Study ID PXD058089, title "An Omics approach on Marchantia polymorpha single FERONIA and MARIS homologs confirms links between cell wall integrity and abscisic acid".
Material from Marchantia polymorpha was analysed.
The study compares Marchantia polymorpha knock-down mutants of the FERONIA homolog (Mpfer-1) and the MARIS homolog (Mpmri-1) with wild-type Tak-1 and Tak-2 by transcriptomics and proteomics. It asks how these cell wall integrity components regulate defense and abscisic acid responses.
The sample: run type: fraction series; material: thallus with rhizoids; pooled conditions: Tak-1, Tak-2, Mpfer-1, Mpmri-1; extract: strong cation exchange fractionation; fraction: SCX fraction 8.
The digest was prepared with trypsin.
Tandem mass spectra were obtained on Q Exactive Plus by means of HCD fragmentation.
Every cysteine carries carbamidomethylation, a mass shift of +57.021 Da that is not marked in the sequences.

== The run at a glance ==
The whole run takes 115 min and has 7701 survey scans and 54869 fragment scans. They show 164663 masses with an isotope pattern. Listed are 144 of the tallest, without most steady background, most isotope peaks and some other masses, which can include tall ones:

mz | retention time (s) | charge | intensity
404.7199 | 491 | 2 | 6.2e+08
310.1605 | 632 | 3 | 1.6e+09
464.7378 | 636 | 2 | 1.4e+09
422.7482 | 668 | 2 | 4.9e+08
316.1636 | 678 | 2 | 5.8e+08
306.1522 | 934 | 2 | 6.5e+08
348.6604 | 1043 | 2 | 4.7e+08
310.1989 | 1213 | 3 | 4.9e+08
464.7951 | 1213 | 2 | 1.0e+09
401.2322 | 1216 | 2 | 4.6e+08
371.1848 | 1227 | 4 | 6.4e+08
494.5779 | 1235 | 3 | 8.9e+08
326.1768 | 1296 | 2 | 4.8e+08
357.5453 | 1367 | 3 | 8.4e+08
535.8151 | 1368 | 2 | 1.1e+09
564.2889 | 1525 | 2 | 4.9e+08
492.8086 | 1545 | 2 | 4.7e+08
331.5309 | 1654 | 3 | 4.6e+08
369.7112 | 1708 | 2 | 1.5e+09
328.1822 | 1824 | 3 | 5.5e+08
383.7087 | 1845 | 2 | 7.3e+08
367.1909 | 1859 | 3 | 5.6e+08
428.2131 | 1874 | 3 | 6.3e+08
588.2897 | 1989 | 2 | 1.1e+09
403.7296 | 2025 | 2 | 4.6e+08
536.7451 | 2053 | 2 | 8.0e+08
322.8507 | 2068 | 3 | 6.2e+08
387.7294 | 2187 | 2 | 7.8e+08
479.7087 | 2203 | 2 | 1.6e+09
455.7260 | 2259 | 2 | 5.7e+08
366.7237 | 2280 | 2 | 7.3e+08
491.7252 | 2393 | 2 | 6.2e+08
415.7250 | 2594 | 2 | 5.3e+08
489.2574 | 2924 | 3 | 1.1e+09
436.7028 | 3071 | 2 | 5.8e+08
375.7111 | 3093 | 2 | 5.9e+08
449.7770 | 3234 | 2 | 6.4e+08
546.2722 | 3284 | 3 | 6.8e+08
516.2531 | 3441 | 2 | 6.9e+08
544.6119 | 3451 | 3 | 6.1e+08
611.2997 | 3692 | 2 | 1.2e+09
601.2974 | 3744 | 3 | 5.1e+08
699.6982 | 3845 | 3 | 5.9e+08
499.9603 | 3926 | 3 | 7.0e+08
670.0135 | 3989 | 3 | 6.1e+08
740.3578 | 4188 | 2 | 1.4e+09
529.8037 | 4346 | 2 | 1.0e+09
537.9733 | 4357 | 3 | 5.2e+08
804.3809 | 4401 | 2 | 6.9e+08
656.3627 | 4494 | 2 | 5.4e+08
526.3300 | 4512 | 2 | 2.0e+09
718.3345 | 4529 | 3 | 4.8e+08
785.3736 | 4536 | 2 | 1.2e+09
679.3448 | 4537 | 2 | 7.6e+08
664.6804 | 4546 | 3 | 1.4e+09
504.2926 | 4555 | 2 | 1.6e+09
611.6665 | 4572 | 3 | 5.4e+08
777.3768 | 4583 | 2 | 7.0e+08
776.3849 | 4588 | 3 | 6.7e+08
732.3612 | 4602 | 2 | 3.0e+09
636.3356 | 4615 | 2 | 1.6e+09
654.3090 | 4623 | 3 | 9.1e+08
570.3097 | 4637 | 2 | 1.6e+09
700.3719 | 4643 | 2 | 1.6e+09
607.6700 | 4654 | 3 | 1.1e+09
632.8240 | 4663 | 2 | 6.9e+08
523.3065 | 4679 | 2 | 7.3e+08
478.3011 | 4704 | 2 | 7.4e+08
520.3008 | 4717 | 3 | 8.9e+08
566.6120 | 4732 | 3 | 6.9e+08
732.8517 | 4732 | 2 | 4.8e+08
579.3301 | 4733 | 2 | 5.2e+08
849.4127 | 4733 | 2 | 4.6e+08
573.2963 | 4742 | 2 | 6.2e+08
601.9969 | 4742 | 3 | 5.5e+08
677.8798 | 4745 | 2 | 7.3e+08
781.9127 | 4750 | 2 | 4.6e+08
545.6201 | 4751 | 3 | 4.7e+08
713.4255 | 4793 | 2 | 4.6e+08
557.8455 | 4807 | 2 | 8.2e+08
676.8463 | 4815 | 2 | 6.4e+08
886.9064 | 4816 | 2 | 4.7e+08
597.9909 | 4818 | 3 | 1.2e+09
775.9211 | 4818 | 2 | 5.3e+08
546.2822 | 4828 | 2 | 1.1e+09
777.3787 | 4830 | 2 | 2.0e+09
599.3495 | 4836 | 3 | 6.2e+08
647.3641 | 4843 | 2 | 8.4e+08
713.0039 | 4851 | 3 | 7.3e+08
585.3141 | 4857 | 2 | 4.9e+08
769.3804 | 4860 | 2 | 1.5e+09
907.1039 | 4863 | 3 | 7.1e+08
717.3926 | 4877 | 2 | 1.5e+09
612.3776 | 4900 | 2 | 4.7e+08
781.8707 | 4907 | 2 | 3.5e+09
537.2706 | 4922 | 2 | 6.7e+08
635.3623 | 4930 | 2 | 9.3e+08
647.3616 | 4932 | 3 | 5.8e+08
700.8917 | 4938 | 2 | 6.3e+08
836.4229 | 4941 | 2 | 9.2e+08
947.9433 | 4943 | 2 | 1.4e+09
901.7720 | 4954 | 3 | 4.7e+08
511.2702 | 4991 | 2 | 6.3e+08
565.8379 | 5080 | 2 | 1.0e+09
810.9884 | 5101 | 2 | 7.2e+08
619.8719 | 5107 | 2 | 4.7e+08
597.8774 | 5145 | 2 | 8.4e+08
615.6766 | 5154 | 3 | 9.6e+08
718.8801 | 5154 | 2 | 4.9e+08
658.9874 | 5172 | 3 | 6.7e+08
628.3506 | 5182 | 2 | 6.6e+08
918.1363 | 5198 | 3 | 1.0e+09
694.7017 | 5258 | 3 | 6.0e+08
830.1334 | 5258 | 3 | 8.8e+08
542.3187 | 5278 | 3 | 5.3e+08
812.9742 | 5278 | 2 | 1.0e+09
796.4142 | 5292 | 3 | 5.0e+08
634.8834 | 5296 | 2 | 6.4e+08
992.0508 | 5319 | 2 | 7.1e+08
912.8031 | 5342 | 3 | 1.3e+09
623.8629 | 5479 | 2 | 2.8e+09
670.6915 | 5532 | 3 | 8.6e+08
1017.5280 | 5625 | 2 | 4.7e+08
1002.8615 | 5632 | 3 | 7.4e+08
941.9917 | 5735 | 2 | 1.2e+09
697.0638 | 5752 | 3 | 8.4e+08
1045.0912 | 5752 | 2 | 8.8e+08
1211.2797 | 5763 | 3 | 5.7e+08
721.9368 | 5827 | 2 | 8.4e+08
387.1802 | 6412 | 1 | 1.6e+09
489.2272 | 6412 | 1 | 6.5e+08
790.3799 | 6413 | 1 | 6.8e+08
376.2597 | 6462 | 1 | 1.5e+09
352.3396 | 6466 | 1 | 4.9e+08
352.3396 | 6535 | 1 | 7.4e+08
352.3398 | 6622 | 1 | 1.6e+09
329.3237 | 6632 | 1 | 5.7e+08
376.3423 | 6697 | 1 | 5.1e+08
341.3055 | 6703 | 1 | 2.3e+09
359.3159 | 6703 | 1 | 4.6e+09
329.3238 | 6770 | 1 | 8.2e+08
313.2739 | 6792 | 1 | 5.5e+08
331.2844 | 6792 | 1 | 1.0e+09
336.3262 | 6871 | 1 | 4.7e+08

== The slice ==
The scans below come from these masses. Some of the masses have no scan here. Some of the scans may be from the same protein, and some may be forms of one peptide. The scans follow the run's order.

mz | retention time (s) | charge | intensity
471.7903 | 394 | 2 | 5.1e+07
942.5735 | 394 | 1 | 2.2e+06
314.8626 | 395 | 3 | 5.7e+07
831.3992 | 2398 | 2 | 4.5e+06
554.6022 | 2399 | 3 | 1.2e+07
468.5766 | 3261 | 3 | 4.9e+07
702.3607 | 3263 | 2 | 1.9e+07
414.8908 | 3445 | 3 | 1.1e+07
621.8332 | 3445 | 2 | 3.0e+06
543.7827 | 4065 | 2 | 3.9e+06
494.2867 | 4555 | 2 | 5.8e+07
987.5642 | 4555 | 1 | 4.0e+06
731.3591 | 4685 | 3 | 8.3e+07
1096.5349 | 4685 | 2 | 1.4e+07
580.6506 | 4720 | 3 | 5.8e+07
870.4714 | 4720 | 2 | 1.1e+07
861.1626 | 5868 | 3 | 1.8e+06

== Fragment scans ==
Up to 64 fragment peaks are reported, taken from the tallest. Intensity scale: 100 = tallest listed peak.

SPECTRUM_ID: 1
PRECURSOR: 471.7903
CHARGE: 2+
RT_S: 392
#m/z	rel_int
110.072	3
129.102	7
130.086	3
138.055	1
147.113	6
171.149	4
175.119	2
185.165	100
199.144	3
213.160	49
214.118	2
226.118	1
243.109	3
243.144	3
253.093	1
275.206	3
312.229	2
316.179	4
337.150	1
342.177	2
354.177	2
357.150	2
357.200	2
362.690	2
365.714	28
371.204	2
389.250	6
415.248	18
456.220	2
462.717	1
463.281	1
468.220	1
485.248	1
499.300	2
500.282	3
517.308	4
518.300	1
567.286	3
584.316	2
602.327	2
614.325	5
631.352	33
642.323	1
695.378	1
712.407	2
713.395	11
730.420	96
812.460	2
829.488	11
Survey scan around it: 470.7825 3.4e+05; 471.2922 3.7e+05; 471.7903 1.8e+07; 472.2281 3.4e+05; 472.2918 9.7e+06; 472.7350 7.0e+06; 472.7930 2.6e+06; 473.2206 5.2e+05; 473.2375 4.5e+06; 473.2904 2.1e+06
Marked peaks:
  147.113 y1 +K
  275.206 y2 +K
  389.250 y3 +N
  517.308 y4 +Q
  631.352 y5 +N
  316.179 y5++
  730.420 y6 +V
  365.714 y6++
  829.488 y7 +V
  415.248 y7++
  213.160 b2 +LV
  312.229 b3 +V
  129.102 y1-H2O
  130.086 y1-NH3
  499.300 y4-H2O
  500.282 y4-NH3
  614.325 y5-NH3
  713.395 y6-NH3
  357.200 y6-NH3++
  812.460 y7-NH3
  185.165 a2
  463.281 precursor-NH3++
  171.149 internal VV-CO
  199.144 internal VV
  214.118 internal VN
  243.109 internal NQ
  243.144 internal NK
  342.177 internal VNQ
  357.150 internal NQN
  371.204 internal QNK
  456.220 internal VNQN
  485.248 internal NQNK
Putative peptide: LVVNQNKK
Probability correct: 0.99
Source protein: Clathrin heavy chain (AXG93_2402s1260, A0A176VTJ1)

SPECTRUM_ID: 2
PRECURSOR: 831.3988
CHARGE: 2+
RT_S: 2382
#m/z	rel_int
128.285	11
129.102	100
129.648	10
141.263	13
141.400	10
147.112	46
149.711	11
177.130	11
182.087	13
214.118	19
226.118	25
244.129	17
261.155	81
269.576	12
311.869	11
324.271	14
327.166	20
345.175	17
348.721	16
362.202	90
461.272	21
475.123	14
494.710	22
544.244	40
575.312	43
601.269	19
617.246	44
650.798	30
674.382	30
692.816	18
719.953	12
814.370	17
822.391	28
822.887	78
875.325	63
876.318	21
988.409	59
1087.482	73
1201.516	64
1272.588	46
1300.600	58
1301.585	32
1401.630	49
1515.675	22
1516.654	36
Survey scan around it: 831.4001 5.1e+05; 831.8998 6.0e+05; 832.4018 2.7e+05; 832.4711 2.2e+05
Marked peaks:
  147.112 y1 +K
  261.155 y2 +N
  362.202 y3 +T
  461.272 y4 +V
  575.312 y5 +N
  674.382 y6 +V
  617.246 b5
  875.325 b7 +EE
  988.409 b8 +L
  494.710 b8++
  1087.482 b9 +V
  544.244 b9++
  1201.516 b10 +N
  601.269 b10++
  1300.600 b11 +V
  650.798 b11++
  1401.630 b12 +T
  1515.675 b13 +N
  129.102 y1-H2O
  244.129 y2-NH3
  345.175 y3-NH3
  692.816 b12-NH3++
  1272.588 a11
  822.391 precursor-H2O++
  822.887 precursor-NH3++
  214.118 internal VN
Putative peptide: RGQCDEELVNVTNK
Probability correct: 0.99
Source protein: Clathrin heavy chain (AXG93_2402s1260, A0A176VTJ1)

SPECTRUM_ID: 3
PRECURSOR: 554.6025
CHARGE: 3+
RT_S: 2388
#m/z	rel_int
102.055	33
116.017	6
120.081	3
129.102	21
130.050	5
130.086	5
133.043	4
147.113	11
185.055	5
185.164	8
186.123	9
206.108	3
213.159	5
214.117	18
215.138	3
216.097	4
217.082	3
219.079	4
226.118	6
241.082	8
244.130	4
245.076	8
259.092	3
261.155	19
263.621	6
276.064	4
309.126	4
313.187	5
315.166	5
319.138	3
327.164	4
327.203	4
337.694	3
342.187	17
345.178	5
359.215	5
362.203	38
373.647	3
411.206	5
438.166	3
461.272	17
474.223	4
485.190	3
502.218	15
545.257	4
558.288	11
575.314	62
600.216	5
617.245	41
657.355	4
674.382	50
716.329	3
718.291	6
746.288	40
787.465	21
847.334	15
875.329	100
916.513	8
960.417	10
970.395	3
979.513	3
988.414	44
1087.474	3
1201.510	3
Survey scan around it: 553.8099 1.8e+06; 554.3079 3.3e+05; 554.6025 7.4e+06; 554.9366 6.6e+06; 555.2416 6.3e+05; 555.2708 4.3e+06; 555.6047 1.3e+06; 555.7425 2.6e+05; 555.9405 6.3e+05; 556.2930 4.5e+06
Same neutral mass as scan 2, in a different charge state and at about the same time. Shared peaks include scan 2's b8, b9, y1, y2, y3, y4, y5 and y6.
Marked peaks:
  147.113 y1 +K
  261.155 y2 +N
  362.203 y3 +T
  461.272 y4 +V
  575.314 y5 +N
  674.382 y6 +V
  337.694 y6++
  787.465 y7 +L
  916.513 y8 +E
  342.187 b3 +RGQ
  502.218 b4 +C
  617.245 b5 +D
  309.126 b5++
  746.288 b6 +E
  373.647 b6++
  875.329 b7 +E
  438.166 b7++
  988.414 b8 +L
  1087.474 b9 +V
  129.102 y1-H2O
  130.086 y1-NH3
  244.130 y2-NH3
  345.178 y3-NH3
  558.288 y5-NH3
  657.355 y6-NH3
  716.329 y12-NH3++
  485.190 b4-NH3
  600.216 b5-NH3
  970.395 b8-H2O
  474.223 a4
  718.291 a6
  847.334 a7
  960.417 a8
  185.164 internal LV-CO
  186.123 internal VN-CO
  213.159 internal LV
  214.117 internal VN
  216.097 internal TN
  217.082 internal DE-CO
  241.082 internal EE-H2O
  245.076 internal DE
  259.092 internal EE
  276.064 internal CD
  313.187 internal VNV
  315.166 internal NVT
  327.203 internal LVN
  102.055 imm E
  133.043 imm C(cam)
Putative peptide: RGQCDEELVNVTNK
Probability correct: 0.99
Source protein: Clathrin heavy chain (AXG93_2402s1260, A0A176VTJ1)

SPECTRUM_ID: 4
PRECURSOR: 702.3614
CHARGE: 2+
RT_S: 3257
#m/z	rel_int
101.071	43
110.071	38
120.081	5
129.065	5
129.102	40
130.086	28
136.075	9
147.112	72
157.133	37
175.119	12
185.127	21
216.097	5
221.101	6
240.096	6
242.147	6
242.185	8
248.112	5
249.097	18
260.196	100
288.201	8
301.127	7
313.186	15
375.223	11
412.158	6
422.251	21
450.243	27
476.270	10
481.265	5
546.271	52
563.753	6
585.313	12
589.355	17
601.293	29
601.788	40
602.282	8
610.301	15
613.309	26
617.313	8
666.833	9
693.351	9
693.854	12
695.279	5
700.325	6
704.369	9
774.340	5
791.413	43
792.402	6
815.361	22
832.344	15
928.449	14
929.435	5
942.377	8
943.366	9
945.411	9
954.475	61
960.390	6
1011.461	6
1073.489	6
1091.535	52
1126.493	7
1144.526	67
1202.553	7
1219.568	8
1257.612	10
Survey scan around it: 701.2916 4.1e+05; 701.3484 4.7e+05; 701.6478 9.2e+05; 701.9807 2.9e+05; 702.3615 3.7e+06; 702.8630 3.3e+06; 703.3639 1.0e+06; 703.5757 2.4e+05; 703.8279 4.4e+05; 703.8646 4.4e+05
Marked peaks:
  147.112 y1 +K
  260.196 y2 +I
  375.223 y3 +D
  476.270 y4 +T
  589.355 y5 +L
  791.413 y7 +SD
  954.475 y8 +Y
  1091.535 y9 +H
  546.271 y9++
  610.301 y10++ +Q
  666.833 y11++ +L
  185.127 b2 +AL
  313.186 b3 +Q
  450.243 b4 +H
  613.309 b5 +Y
  815.361 b7 +SD
  928.449 b8 +L
  1144.526 b10 +TD
  1257.612 b11 +I
  129.102 y1-H2O
  130.086 y1-NH3
  242.185 y2-H2O
  1202.553 y10-NH3
  601.293 y10-H2O++
  601.788 y10-NH3++
  563.753 b10-H2O++
  157.133 a2
  422.251 a4
  585.313 a5
  693.351 precursor-H2O++
  693.854 precursor-NH3++
  242.147 internal LQ
  301.127 internal HY
  101.071 imm Q
  110.071 imm H
  136.075 imm Y
Putative peptide: ALQHYSDLTDIK
Probability correct: 0.99
Source protein: Clathrin heavy chain (AXG93_2402s1260, A0A176VTJ1)

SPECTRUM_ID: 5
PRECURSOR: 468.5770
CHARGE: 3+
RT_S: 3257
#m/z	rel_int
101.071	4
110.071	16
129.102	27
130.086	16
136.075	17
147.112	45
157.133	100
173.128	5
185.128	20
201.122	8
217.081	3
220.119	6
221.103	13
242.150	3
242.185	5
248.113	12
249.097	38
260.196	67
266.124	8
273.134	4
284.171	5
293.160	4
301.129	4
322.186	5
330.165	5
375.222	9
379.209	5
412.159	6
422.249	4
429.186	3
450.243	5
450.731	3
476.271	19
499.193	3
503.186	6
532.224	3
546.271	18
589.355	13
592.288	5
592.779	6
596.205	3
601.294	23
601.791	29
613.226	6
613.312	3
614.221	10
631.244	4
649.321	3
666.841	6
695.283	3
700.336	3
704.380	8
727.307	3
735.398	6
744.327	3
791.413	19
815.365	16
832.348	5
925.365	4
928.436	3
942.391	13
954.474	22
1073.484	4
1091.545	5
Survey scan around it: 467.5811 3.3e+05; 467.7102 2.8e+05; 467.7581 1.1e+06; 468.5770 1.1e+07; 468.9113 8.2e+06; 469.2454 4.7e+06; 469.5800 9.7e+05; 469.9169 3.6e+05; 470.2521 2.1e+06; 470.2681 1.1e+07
Same neutral mass as scan 4, at another charge and at about the same time. Recurring here: scan 4's y2, y3, y4, y5, y7, y8, y9++ and y11++.
Marked peaks:
  147.112 y1 +K
  260.196 y2 +I
  375.222 y3 +D
  476.271 y4 +T
  589.355 y5 +L
  704.380 y6 +D
  791.413 y7 +S
  954.474 y8 +Y
  546.271 y9++ +H
  666.841 y11++ +LQ
  185.128 b2 +AL
  450.243 b4 +QH
  613.312 b5 +Y
  700.336 b6 +S
  815.365 b7 +D
  129.102 y1-H2O
  130.086 y1-NH3
  242.185 y2-H2O
  601.294 y10-H2O++
  601.791 y10-NH3++
  157.133 a2
  422.249 a4
  217.081 internal TD
  242.150 internal LQ
  266.124 internal QH
  273.134 internal HY-CO
  301.129 internal HY
  330.165 internal DLT
  379.209 internal LQH
  429.186 internal QHY
  503.186 internal HYSD
  101.071 imm Q
  110.071 imm H
  136.075 imm Y
Putative peptide: ALQHYSDLTDIK
Probability correct: 0.99
Source protein: Clathrin heavy chain (AXG93_2402s1260, A0A176VTJ1)

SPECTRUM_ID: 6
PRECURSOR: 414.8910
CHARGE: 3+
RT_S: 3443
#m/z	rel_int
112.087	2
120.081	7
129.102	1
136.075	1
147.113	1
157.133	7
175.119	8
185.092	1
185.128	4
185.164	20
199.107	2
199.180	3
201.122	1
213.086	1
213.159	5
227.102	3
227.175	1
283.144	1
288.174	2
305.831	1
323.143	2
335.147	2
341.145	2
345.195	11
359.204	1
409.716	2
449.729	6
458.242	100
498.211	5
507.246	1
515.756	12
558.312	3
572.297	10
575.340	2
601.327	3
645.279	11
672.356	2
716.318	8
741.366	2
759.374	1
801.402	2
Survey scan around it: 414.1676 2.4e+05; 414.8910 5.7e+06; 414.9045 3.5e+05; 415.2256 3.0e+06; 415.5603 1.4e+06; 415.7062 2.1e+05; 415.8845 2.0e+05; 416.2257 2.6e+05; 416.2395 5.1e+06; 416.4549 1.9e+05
Marked peaks:
  175.119 y1 +R
  575.340 y4 +PFR
  288.174 y4++
  345.195 y5++ +N
  409.716 y6++ +E
  458.242 y7++ +P
  305.831 y7+++
  515.756 y8++ +D
  572.297 y9++ +L
  213.159 b2 +VL
  558.312 y4-NH3
  672.356 y5-NH3
  801.402 y6-NH3
  449.729 y7-NH3++
  507.246 y8-NH3++
  185.164 a2
  185.092 internal DP-CO
  199.107 internal PE-CO
  213.086 internal DP
  227.102 internal PE
  341.145 internal PEN
  741.366 internal PENPFR
  112.087 imm R-NH3
  120.081 imm F
Putative peptide: VLDPENPFRR
Probability correct: 0.99
Source protein: Clathrin heavy chain (AXG93_2402s1260, A0A176VTJ1)

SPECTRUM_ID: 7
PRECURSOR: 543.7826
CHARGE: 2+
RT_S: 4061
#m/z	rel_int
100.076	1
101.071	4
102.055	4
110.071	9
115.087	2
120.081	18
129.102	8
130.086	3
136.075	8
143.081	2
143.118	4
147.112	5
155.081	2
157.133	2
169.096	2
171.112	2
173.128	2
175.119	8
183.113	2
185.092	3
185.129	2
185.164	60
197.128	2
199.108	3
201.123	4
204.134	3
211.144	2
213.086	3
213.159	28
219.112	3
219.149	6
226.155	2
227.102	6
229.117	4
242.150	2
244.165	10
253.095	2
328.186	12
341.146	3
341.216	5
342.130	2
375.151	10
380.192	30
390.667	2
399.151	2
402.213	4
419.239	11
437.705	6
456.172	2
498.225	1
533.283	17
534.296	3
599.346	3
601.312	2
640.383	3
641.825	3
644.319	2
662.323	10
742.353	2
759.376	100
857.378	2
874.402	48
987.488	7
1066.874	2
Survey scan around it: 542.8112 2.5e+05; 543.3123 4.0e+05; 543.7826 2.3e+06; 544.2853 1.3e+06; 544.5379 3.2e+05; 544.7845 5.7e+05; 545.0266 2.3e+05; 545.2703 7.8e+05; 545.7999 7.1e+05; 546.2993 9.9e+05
Relative to scan 6, the neutral mass is about 156.10 Da lighter. Shared peaks include scan 6's b2 and y1. Shifted by that mass, divided by the ion's charge: that scan's y4 to 419.239 (y3 here), y7++ to 380.192 (y6++ here), y8++ to 437.705 (y7++ here).
Marked peaks:
  175.119 y1 +R
  419.239 y3 +PF
  533.283 y4 +N
  662.323 y5 +E
  759.376 y6 +P
  380.192 y6++
  874.402 y7 +D
  437.705 y7++
  987.488 y8 +L
  213.159 b2 +VL
  328.186 b3 +D
  402.213 y3-NH3
  644.319 y5-H2O
  742.353 y6-NH3
  857.378 y7-NH3
  185.164 a2
  185.092 internal DP-CO
  199.108 internal PE-CO
  201.123 internal LD-CO
  213.086 internal DP
  227.102 internal PE
  229.117 internal LD
  341.146 internal PEN
  342.130 internal DPE
  456.172 internal DPEN
  102.055 imm E
  120.081 imm F
Putative peptide: VLDPENPFR
Probability correct: 0.99
Source protein: Clathrin heavy chain (AXG93_2402s1260, A0A176VTJ1)

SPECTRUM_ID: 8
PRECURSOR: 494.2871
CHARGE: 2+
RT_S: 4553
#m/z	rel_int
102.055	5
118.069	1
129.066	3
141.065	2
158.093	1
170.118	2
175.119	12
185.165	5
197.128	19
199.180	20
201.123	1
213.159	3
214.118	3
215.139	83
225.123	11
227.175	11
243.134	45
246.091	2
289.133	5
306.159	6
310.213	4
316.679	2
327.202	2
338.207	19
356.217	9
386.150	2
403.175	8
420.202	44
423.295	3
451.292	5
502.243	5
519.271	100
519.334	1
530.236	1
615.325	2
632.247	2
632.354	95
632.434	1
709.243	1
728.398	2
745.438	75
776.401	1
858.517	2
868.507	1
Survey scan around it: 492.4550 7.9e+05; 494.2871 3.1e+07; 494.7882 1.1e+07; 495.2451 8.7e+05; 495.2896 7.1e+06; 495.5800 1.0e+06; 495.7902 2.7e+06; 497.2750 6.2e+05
Marked peaks:
  175.119 y1 +R
  306.159 y2 +M
  420.202 y3 +N
  519.271 y4 +V
  632.354 y5 +L
  316.679 y5++
  745.438 y6 +L
  858.517 y7 +L
  243.134 b2 +EL
  356.217 b3 +L
  158.093 y1-NH3
  289.133 y2-NH3
  403.175 y3-NH3
  502.243 y4-NH3
  615.325 y5-NH3
  225.123 b2-H2O
  338.207 b3-H2O
  451.292 b4-H2O
  102.055 a1
  215.139 a2
  185.165 internal LV-CO
  199.180 internal LL-CO
  213.159 internal LV
  214.118 internal VN
  227.175 internal LL
  246.091 internal NM
  327.202 internal LVN
Putative peptide: ELLLVNMR
Probability correct: 0.99
Source protein: Clathrin heavy chain (AXG93_2402s1260, A0A176VTJ1)

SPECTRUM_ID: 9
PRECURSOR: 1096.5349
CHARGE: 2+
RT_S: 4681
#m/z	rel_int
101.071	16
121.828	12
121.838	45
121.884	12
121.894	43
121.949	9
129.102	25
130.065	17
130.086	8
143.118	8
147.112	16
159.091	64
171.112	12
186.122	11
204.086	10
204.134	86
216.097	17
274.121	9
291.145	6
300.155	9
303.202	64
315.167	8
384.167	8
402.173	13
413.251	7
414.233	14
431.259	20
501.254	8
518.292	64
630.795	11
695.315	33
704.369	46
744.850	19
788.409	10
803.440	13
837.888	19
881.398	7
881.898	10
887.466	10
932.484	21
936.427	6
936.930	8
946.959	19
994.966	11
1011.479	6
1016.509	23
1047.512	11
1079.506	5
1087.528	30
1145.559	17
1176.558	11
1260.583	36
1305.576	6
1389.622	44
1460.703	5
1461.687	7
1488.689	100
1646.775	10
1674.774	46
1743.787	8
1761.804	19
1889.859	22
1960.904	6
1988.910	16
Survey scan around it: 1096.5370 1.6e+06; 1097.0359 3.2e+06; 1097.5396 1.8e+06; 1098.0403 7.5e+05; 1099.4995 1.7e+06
Marked peaks:
  147.112 y1 +K
  204.134 y2 +G
  303.202 y3 +V
  431.259 y4 +Q
  518.292 y5 +S
  704.369 y6 +W
  803.440 y7 +V
  932.484 y8 +E
  1047.512 y9 +D
  1176.558 y10 +E
  1305.576 y11 +E
  946.959 y16++
  1011.479 y17++ +E
  171.112 b2 +AV
  300.155 b3 +E
  788.409 b7
  887.466 b8 +V
  1016.509 b9 +E
  1145.559 b10 +E
  1260.583 b11 +D
  630.795 b11++
  1389.622 b12 +E
  695.315 b12++
  1488.689 b13 +V
  744.850 b13++
  1674.774 b14 +W
  837.888 b14++
  1761.804 b15 +S
  881.398 b15++
  1889.859 b16 +Q
  1988.910 b17 +V
  994.966 b17++
  129.102 y1-H2O
  130.086 y1-NH3
  186.122 y2-H2O
  413.251 y4-H2O
  414.233 y4-NH3
  1743.787 b15-H2O
  936.427 b16-H2O++
  936.930 b16-NH3++
  143.118 a2
  1460.703 a13
  1646.775 a14
  1087.528 precursor-H2O++
  216.097 internal SQ
  315.167 internal SQV
  384.167 internal WSQ-H2O
  402.173 internal WSQ
  101.071 imm Q
  159.091 imm W
  881.898 b15++ isotope
Putative peptide: AVEFANRVEEDEVWSQVGK
Probability correct: 0.99
Source protein: Clathrin heavy chain (AXG93_2402s1260, A0A176VTJ1)

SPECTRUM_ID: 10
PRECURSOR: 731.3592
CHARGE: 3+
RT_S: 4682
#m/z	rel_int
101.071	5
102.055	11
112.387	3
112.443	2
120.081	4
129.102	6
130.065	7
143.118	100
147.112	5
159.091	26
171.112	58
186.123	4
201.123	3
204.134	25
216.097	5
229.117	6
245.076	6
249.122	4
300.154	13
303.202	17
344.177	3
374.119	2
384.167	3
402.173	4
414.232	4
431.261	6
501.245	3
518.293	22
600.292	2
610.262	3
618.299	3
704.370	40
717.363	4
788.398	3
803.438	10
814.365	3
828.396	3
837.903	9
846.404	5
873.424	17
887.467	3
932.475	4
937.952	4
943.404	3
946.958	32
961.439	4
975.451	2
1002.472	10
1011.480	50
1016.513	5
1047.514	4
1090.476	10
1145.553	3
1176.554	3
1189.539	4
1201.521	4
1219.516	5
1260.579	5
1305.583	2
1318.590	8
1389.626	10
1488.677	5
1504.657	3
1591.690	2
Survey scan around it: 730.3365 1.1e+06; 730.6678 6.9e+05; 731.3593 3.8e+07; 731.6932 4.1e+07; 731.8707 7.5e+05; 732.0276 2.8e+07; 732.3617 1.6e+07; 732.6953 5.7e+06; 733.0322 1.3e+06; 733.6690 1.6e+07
Same neutral mass as scan 9, at another charge and at about the same time. Recurring here: that scan's y6, y7, y8, y9, y10, y11, y16++ and y17++.
Marked peaks:
  147.112 y1 +K
  204.134 y2 +G
  303.202 y3 +V
  431.261 y4 +Q
  518.293 y5 +S
  704.370 y6 +W
  803.438 y7 +V
  932.475 y8 +E
  1047.514 y9 +D
  1176.554 y10 +E
  1305.583 y11 +E
  873.424 y15++
  946.958 y16++ +F
  1011.480 y17++ +E
  171.112 b2 +AV
  300.154 b3 +E
  788.398 b7
  887.467 b8 +V
  1016.513 b9 +E
  1145.553 b10 +E
  1260.579 b11 +D
  1389.626 b12 +E
  129.102 y1-H2O
  186.123 y2-H2O
  414.232 y4-NH3
  344.177 y6-NH3++
  937.952 y16-H2O++
  1002.472 y17-H2O++
  143.118 a2
  201.123 internal VE-CO
  216.097 internal SQ
  229.117 internal VE
  245.076 internal ED
  374.119 internal EED
  384.167 internal WSQ-H2O
  402.173 internal WSQ
  501.245 internal VWSQ
  101.071 imm Q
  102.055 imm E
  120.081 imm F
  159.091 imm W
Putative peptide: AVEFANRVEEDEVWSQVGK
Probability correct: 0.99
Source protein: Clathrin heavy chain (AXG93_2402s1260, A0A176VTJ1)

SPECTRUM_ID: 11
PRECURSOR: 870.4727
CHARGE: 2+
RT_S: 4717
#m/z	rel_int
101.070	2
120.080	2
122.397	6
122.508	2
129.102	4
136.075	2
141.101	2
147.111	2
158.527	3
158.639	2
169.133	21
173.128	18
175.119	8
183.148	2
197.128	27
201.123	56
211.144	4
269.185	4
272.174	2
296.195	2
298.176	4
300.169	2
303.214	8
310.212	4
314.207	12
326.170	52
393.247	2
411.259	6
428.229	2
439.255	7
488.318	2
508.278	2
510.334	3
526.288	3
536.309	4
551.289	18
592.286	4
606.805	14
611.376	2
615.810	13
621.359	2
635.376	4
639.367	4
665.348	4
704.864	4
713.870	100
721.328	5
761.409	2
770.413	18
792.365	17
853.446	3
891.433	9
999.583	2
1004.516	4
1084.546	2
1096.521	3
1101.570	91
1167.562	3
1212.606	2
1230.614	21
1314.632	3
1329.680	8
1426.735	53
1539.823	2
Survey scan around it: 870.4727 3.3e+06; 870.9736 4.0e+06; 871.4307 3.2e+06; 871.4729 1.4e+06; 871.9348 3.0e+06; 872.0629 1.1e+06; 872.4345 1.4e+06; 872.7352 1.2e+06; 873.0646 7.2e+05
Marked peaks:
  175.119 y1 +R
  303.214 y2 +K
  592.286 y4 +CE
  721.328 y5 +E
  792.365 y6 +A
  891.433 y7 +V
  1004.516 y8 +L
  1101.570 y9 +P
  551.289 y9++
  1230.614 y10 +E
  615.810 y10++
  1329.680 y11 +V
  665.348 y11++
  1426.735 y12 +P
  713.870 y12++
  1539.823 y13 +L
  770.413 y13++
  201.123 b2 +SL
  314.207 b3 +L
  411.259 b4 +P
  639.367 b6 +VE
  1084.546 y9-NH3
  1212.606 y10-H2O
  606.805 y10-H2O++
  704.864 y12-H2O++
  761.409 y13-H2O++
  296.195 b3-H2O
  393.247 b4-H2O
  621.359 b6-H2O
  173.128 a2
  611.376 a6
  169.133 internal PV-CO
  183.148 internal LP-CO
  197.128 internal PV
  211.144 internal LP
  310.212 internal LPV
  326.170 internal PVE
  439.255 internal LPVE
  536.309 internal PVEPL
  635.376 internal PVEPLV
Putative peptide: SLLPVEPLVAECEKR
Probability correct: 0.99
Source protein: Clathrin heavy chain (AXG93_2402s1260, A0A176VTJ1)
Likely co-fragmented peptide: IWQFADQGQSGYLTK/2 at m/z 871.43, with y1 147.111, b2 300.169, b3 428.229, y10 1096.521, y11 1167.562, y12 1314.632

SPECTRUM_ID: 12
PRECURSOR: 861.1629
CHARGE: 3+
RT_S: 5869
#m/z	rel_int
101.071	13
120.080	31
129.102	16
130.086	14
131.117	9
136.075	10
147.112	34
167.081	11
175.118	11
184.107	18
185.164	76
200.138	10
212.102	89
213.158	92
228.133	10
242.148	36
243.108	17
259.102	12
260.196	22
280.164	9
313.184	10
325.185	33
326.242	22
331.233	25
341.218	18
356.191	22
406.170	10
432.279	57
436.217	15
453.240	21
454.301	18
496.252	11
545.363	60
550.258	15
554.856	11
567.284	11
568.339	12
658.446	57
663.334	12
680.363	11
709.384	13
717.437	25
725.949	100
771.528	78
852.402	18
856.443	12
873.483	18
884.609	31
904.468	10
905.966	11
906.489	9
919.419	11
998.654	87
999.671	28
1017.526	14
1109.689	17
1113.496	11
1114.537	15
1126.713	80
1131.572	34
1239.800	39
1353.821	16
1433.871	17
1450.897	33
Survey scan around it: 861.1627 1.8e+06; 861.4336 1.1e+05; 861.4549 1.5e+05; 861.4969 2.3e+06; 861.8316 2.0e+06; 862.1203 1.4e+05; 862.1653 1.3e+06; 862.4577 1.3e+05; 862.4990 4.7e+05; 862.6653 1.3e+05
Marked peaks:
  147.112 y1 +K
  260.196 y2 +I
  331.233 y3 +A
  432.279 y4 +T
  545.363 y5 +L
  658.446 y6 +I
  771.528 y7 +L
  884.609 y8 +L
  998.654 y9 +N
  1126.713 y10 +Q
  1239.800 y11 +L
  1450.897 y13 +PN
  725.949 y13++
  213.158 b2 +IV
  326.242 b3 +L
  454.301 b4 +Q
  568.339 b5 +N
  873.483 b8 +SAF
  1017.526 b10 +SG
  1131.572 b11 +N
  129.102 y1-H2O
  130.086 y1-NH3
  1109.689 y10-NH3
  554.856 y10-H2O++
  1433.871 y13-NH3
  717.437 y13-NH3++
  709.384 b7-NH3
  856.443 b8-NH3
  1114.537 b11-NH3
  185.164 a2
  184.107 internal NP-CO
  200.138 internal NL-CO
  212.102 internal NP
  228.133 internal NL
  242.148 internal LQ
  243.108 internal QN
  259.102 internal SGN
  325.185 internal PNL
  341.218 internal VLQ
  356.191 internal LQN
  406.170 internal FSGN
  453.240 internal PNLQ
  567.284 internal PNLQN
  101.071 imm Q
  120.080 imm F
Putative peptide: IVLQNSAFSGNPNLQNLLILTAIK
Probability correct: 0.99
Source protein: Clathrin heavy chain (AXG93_2402s1260, A0A176VTJ1)

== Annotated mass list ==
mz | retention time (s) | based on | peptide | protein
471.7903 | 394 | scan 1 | LVVNQNKK | Clathrin heavy chain (A0A176VTJ1)
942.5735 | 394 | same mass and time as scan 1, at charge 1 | LVVNQNKK | Clathrin heavy chain (A0A176VTJ1)
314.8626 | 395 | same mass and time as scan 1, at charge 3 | LVVNQNKK | Clathrin heavy chain (A0A176VTJ1)
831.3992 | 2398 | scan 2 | RGQCDEELVNVTNK | Clathrin heavy chain (A0A176VTJ1)
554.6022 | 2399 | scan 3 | RGQCDEELVNVTNK | Clathrin heavy chain (A0A176VTJ1)
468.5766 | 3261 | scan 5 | ALQHYSDLTDIK | Clathrin heavy chain (A0A176VTJ1)
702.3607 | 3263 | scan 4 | ALQHYSDLTDIK | Clathrin heavy chain (A0A176VTJ1)
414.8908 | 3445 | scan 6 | VLDPENPFRR | Clathrin heavy chain (A0A176VTJ1)
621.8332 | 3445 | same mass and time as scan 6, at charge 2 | VLDPENPFRR | Clathrin heavy chain (A0A176VTJ1)
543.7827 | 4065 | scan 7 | VLDPENPFR | Clathrin heavy chain (A0A176VTJ1)
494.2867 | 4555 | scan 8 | ELLLVNMR | Clathrin heavy chain (A0A176VTJ1)
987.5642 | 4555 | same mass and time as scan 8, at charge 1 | ELLLVNMR | Clathrin heavy chain (A0A176VTJ1)
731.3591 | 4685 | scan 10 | AVEFANRVEEDEVWSQVGK | Clathrin heavy chain (A0A176VTJ1)
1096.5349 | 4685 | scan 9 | AVEFANRVEEDEVWSQVGK | Clathrin heavy chain (A0A176VTJ1)
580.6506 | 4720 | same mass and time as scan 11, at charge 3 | SLLPVEPLVAECEKR | Clathrin heavy chain (A0A176VTJ1)
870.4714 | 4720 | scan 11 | SLLPVEPLVAECEKR | Clathrin heavy chain (A0A176VTJ1)
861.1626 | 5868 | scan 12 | IVLQNSAFSGNPNLQNLLILTAIK | Clathrin heavy chain (A0A176VTJ1)

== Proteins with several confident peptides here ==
- Scans 1, 2, 3, 4, 5, 6, 7, 8, 9, 10, 11 and 12: 9 peptides of Clathrin heavy chain (AXG93_2402s1260, A0A176VTJ1). These scans cover residues 451-458, 640-651, 683-690, 852-866, 937-950, 973-982, 1025-1048 and 1109-1127 of its 1702 residues.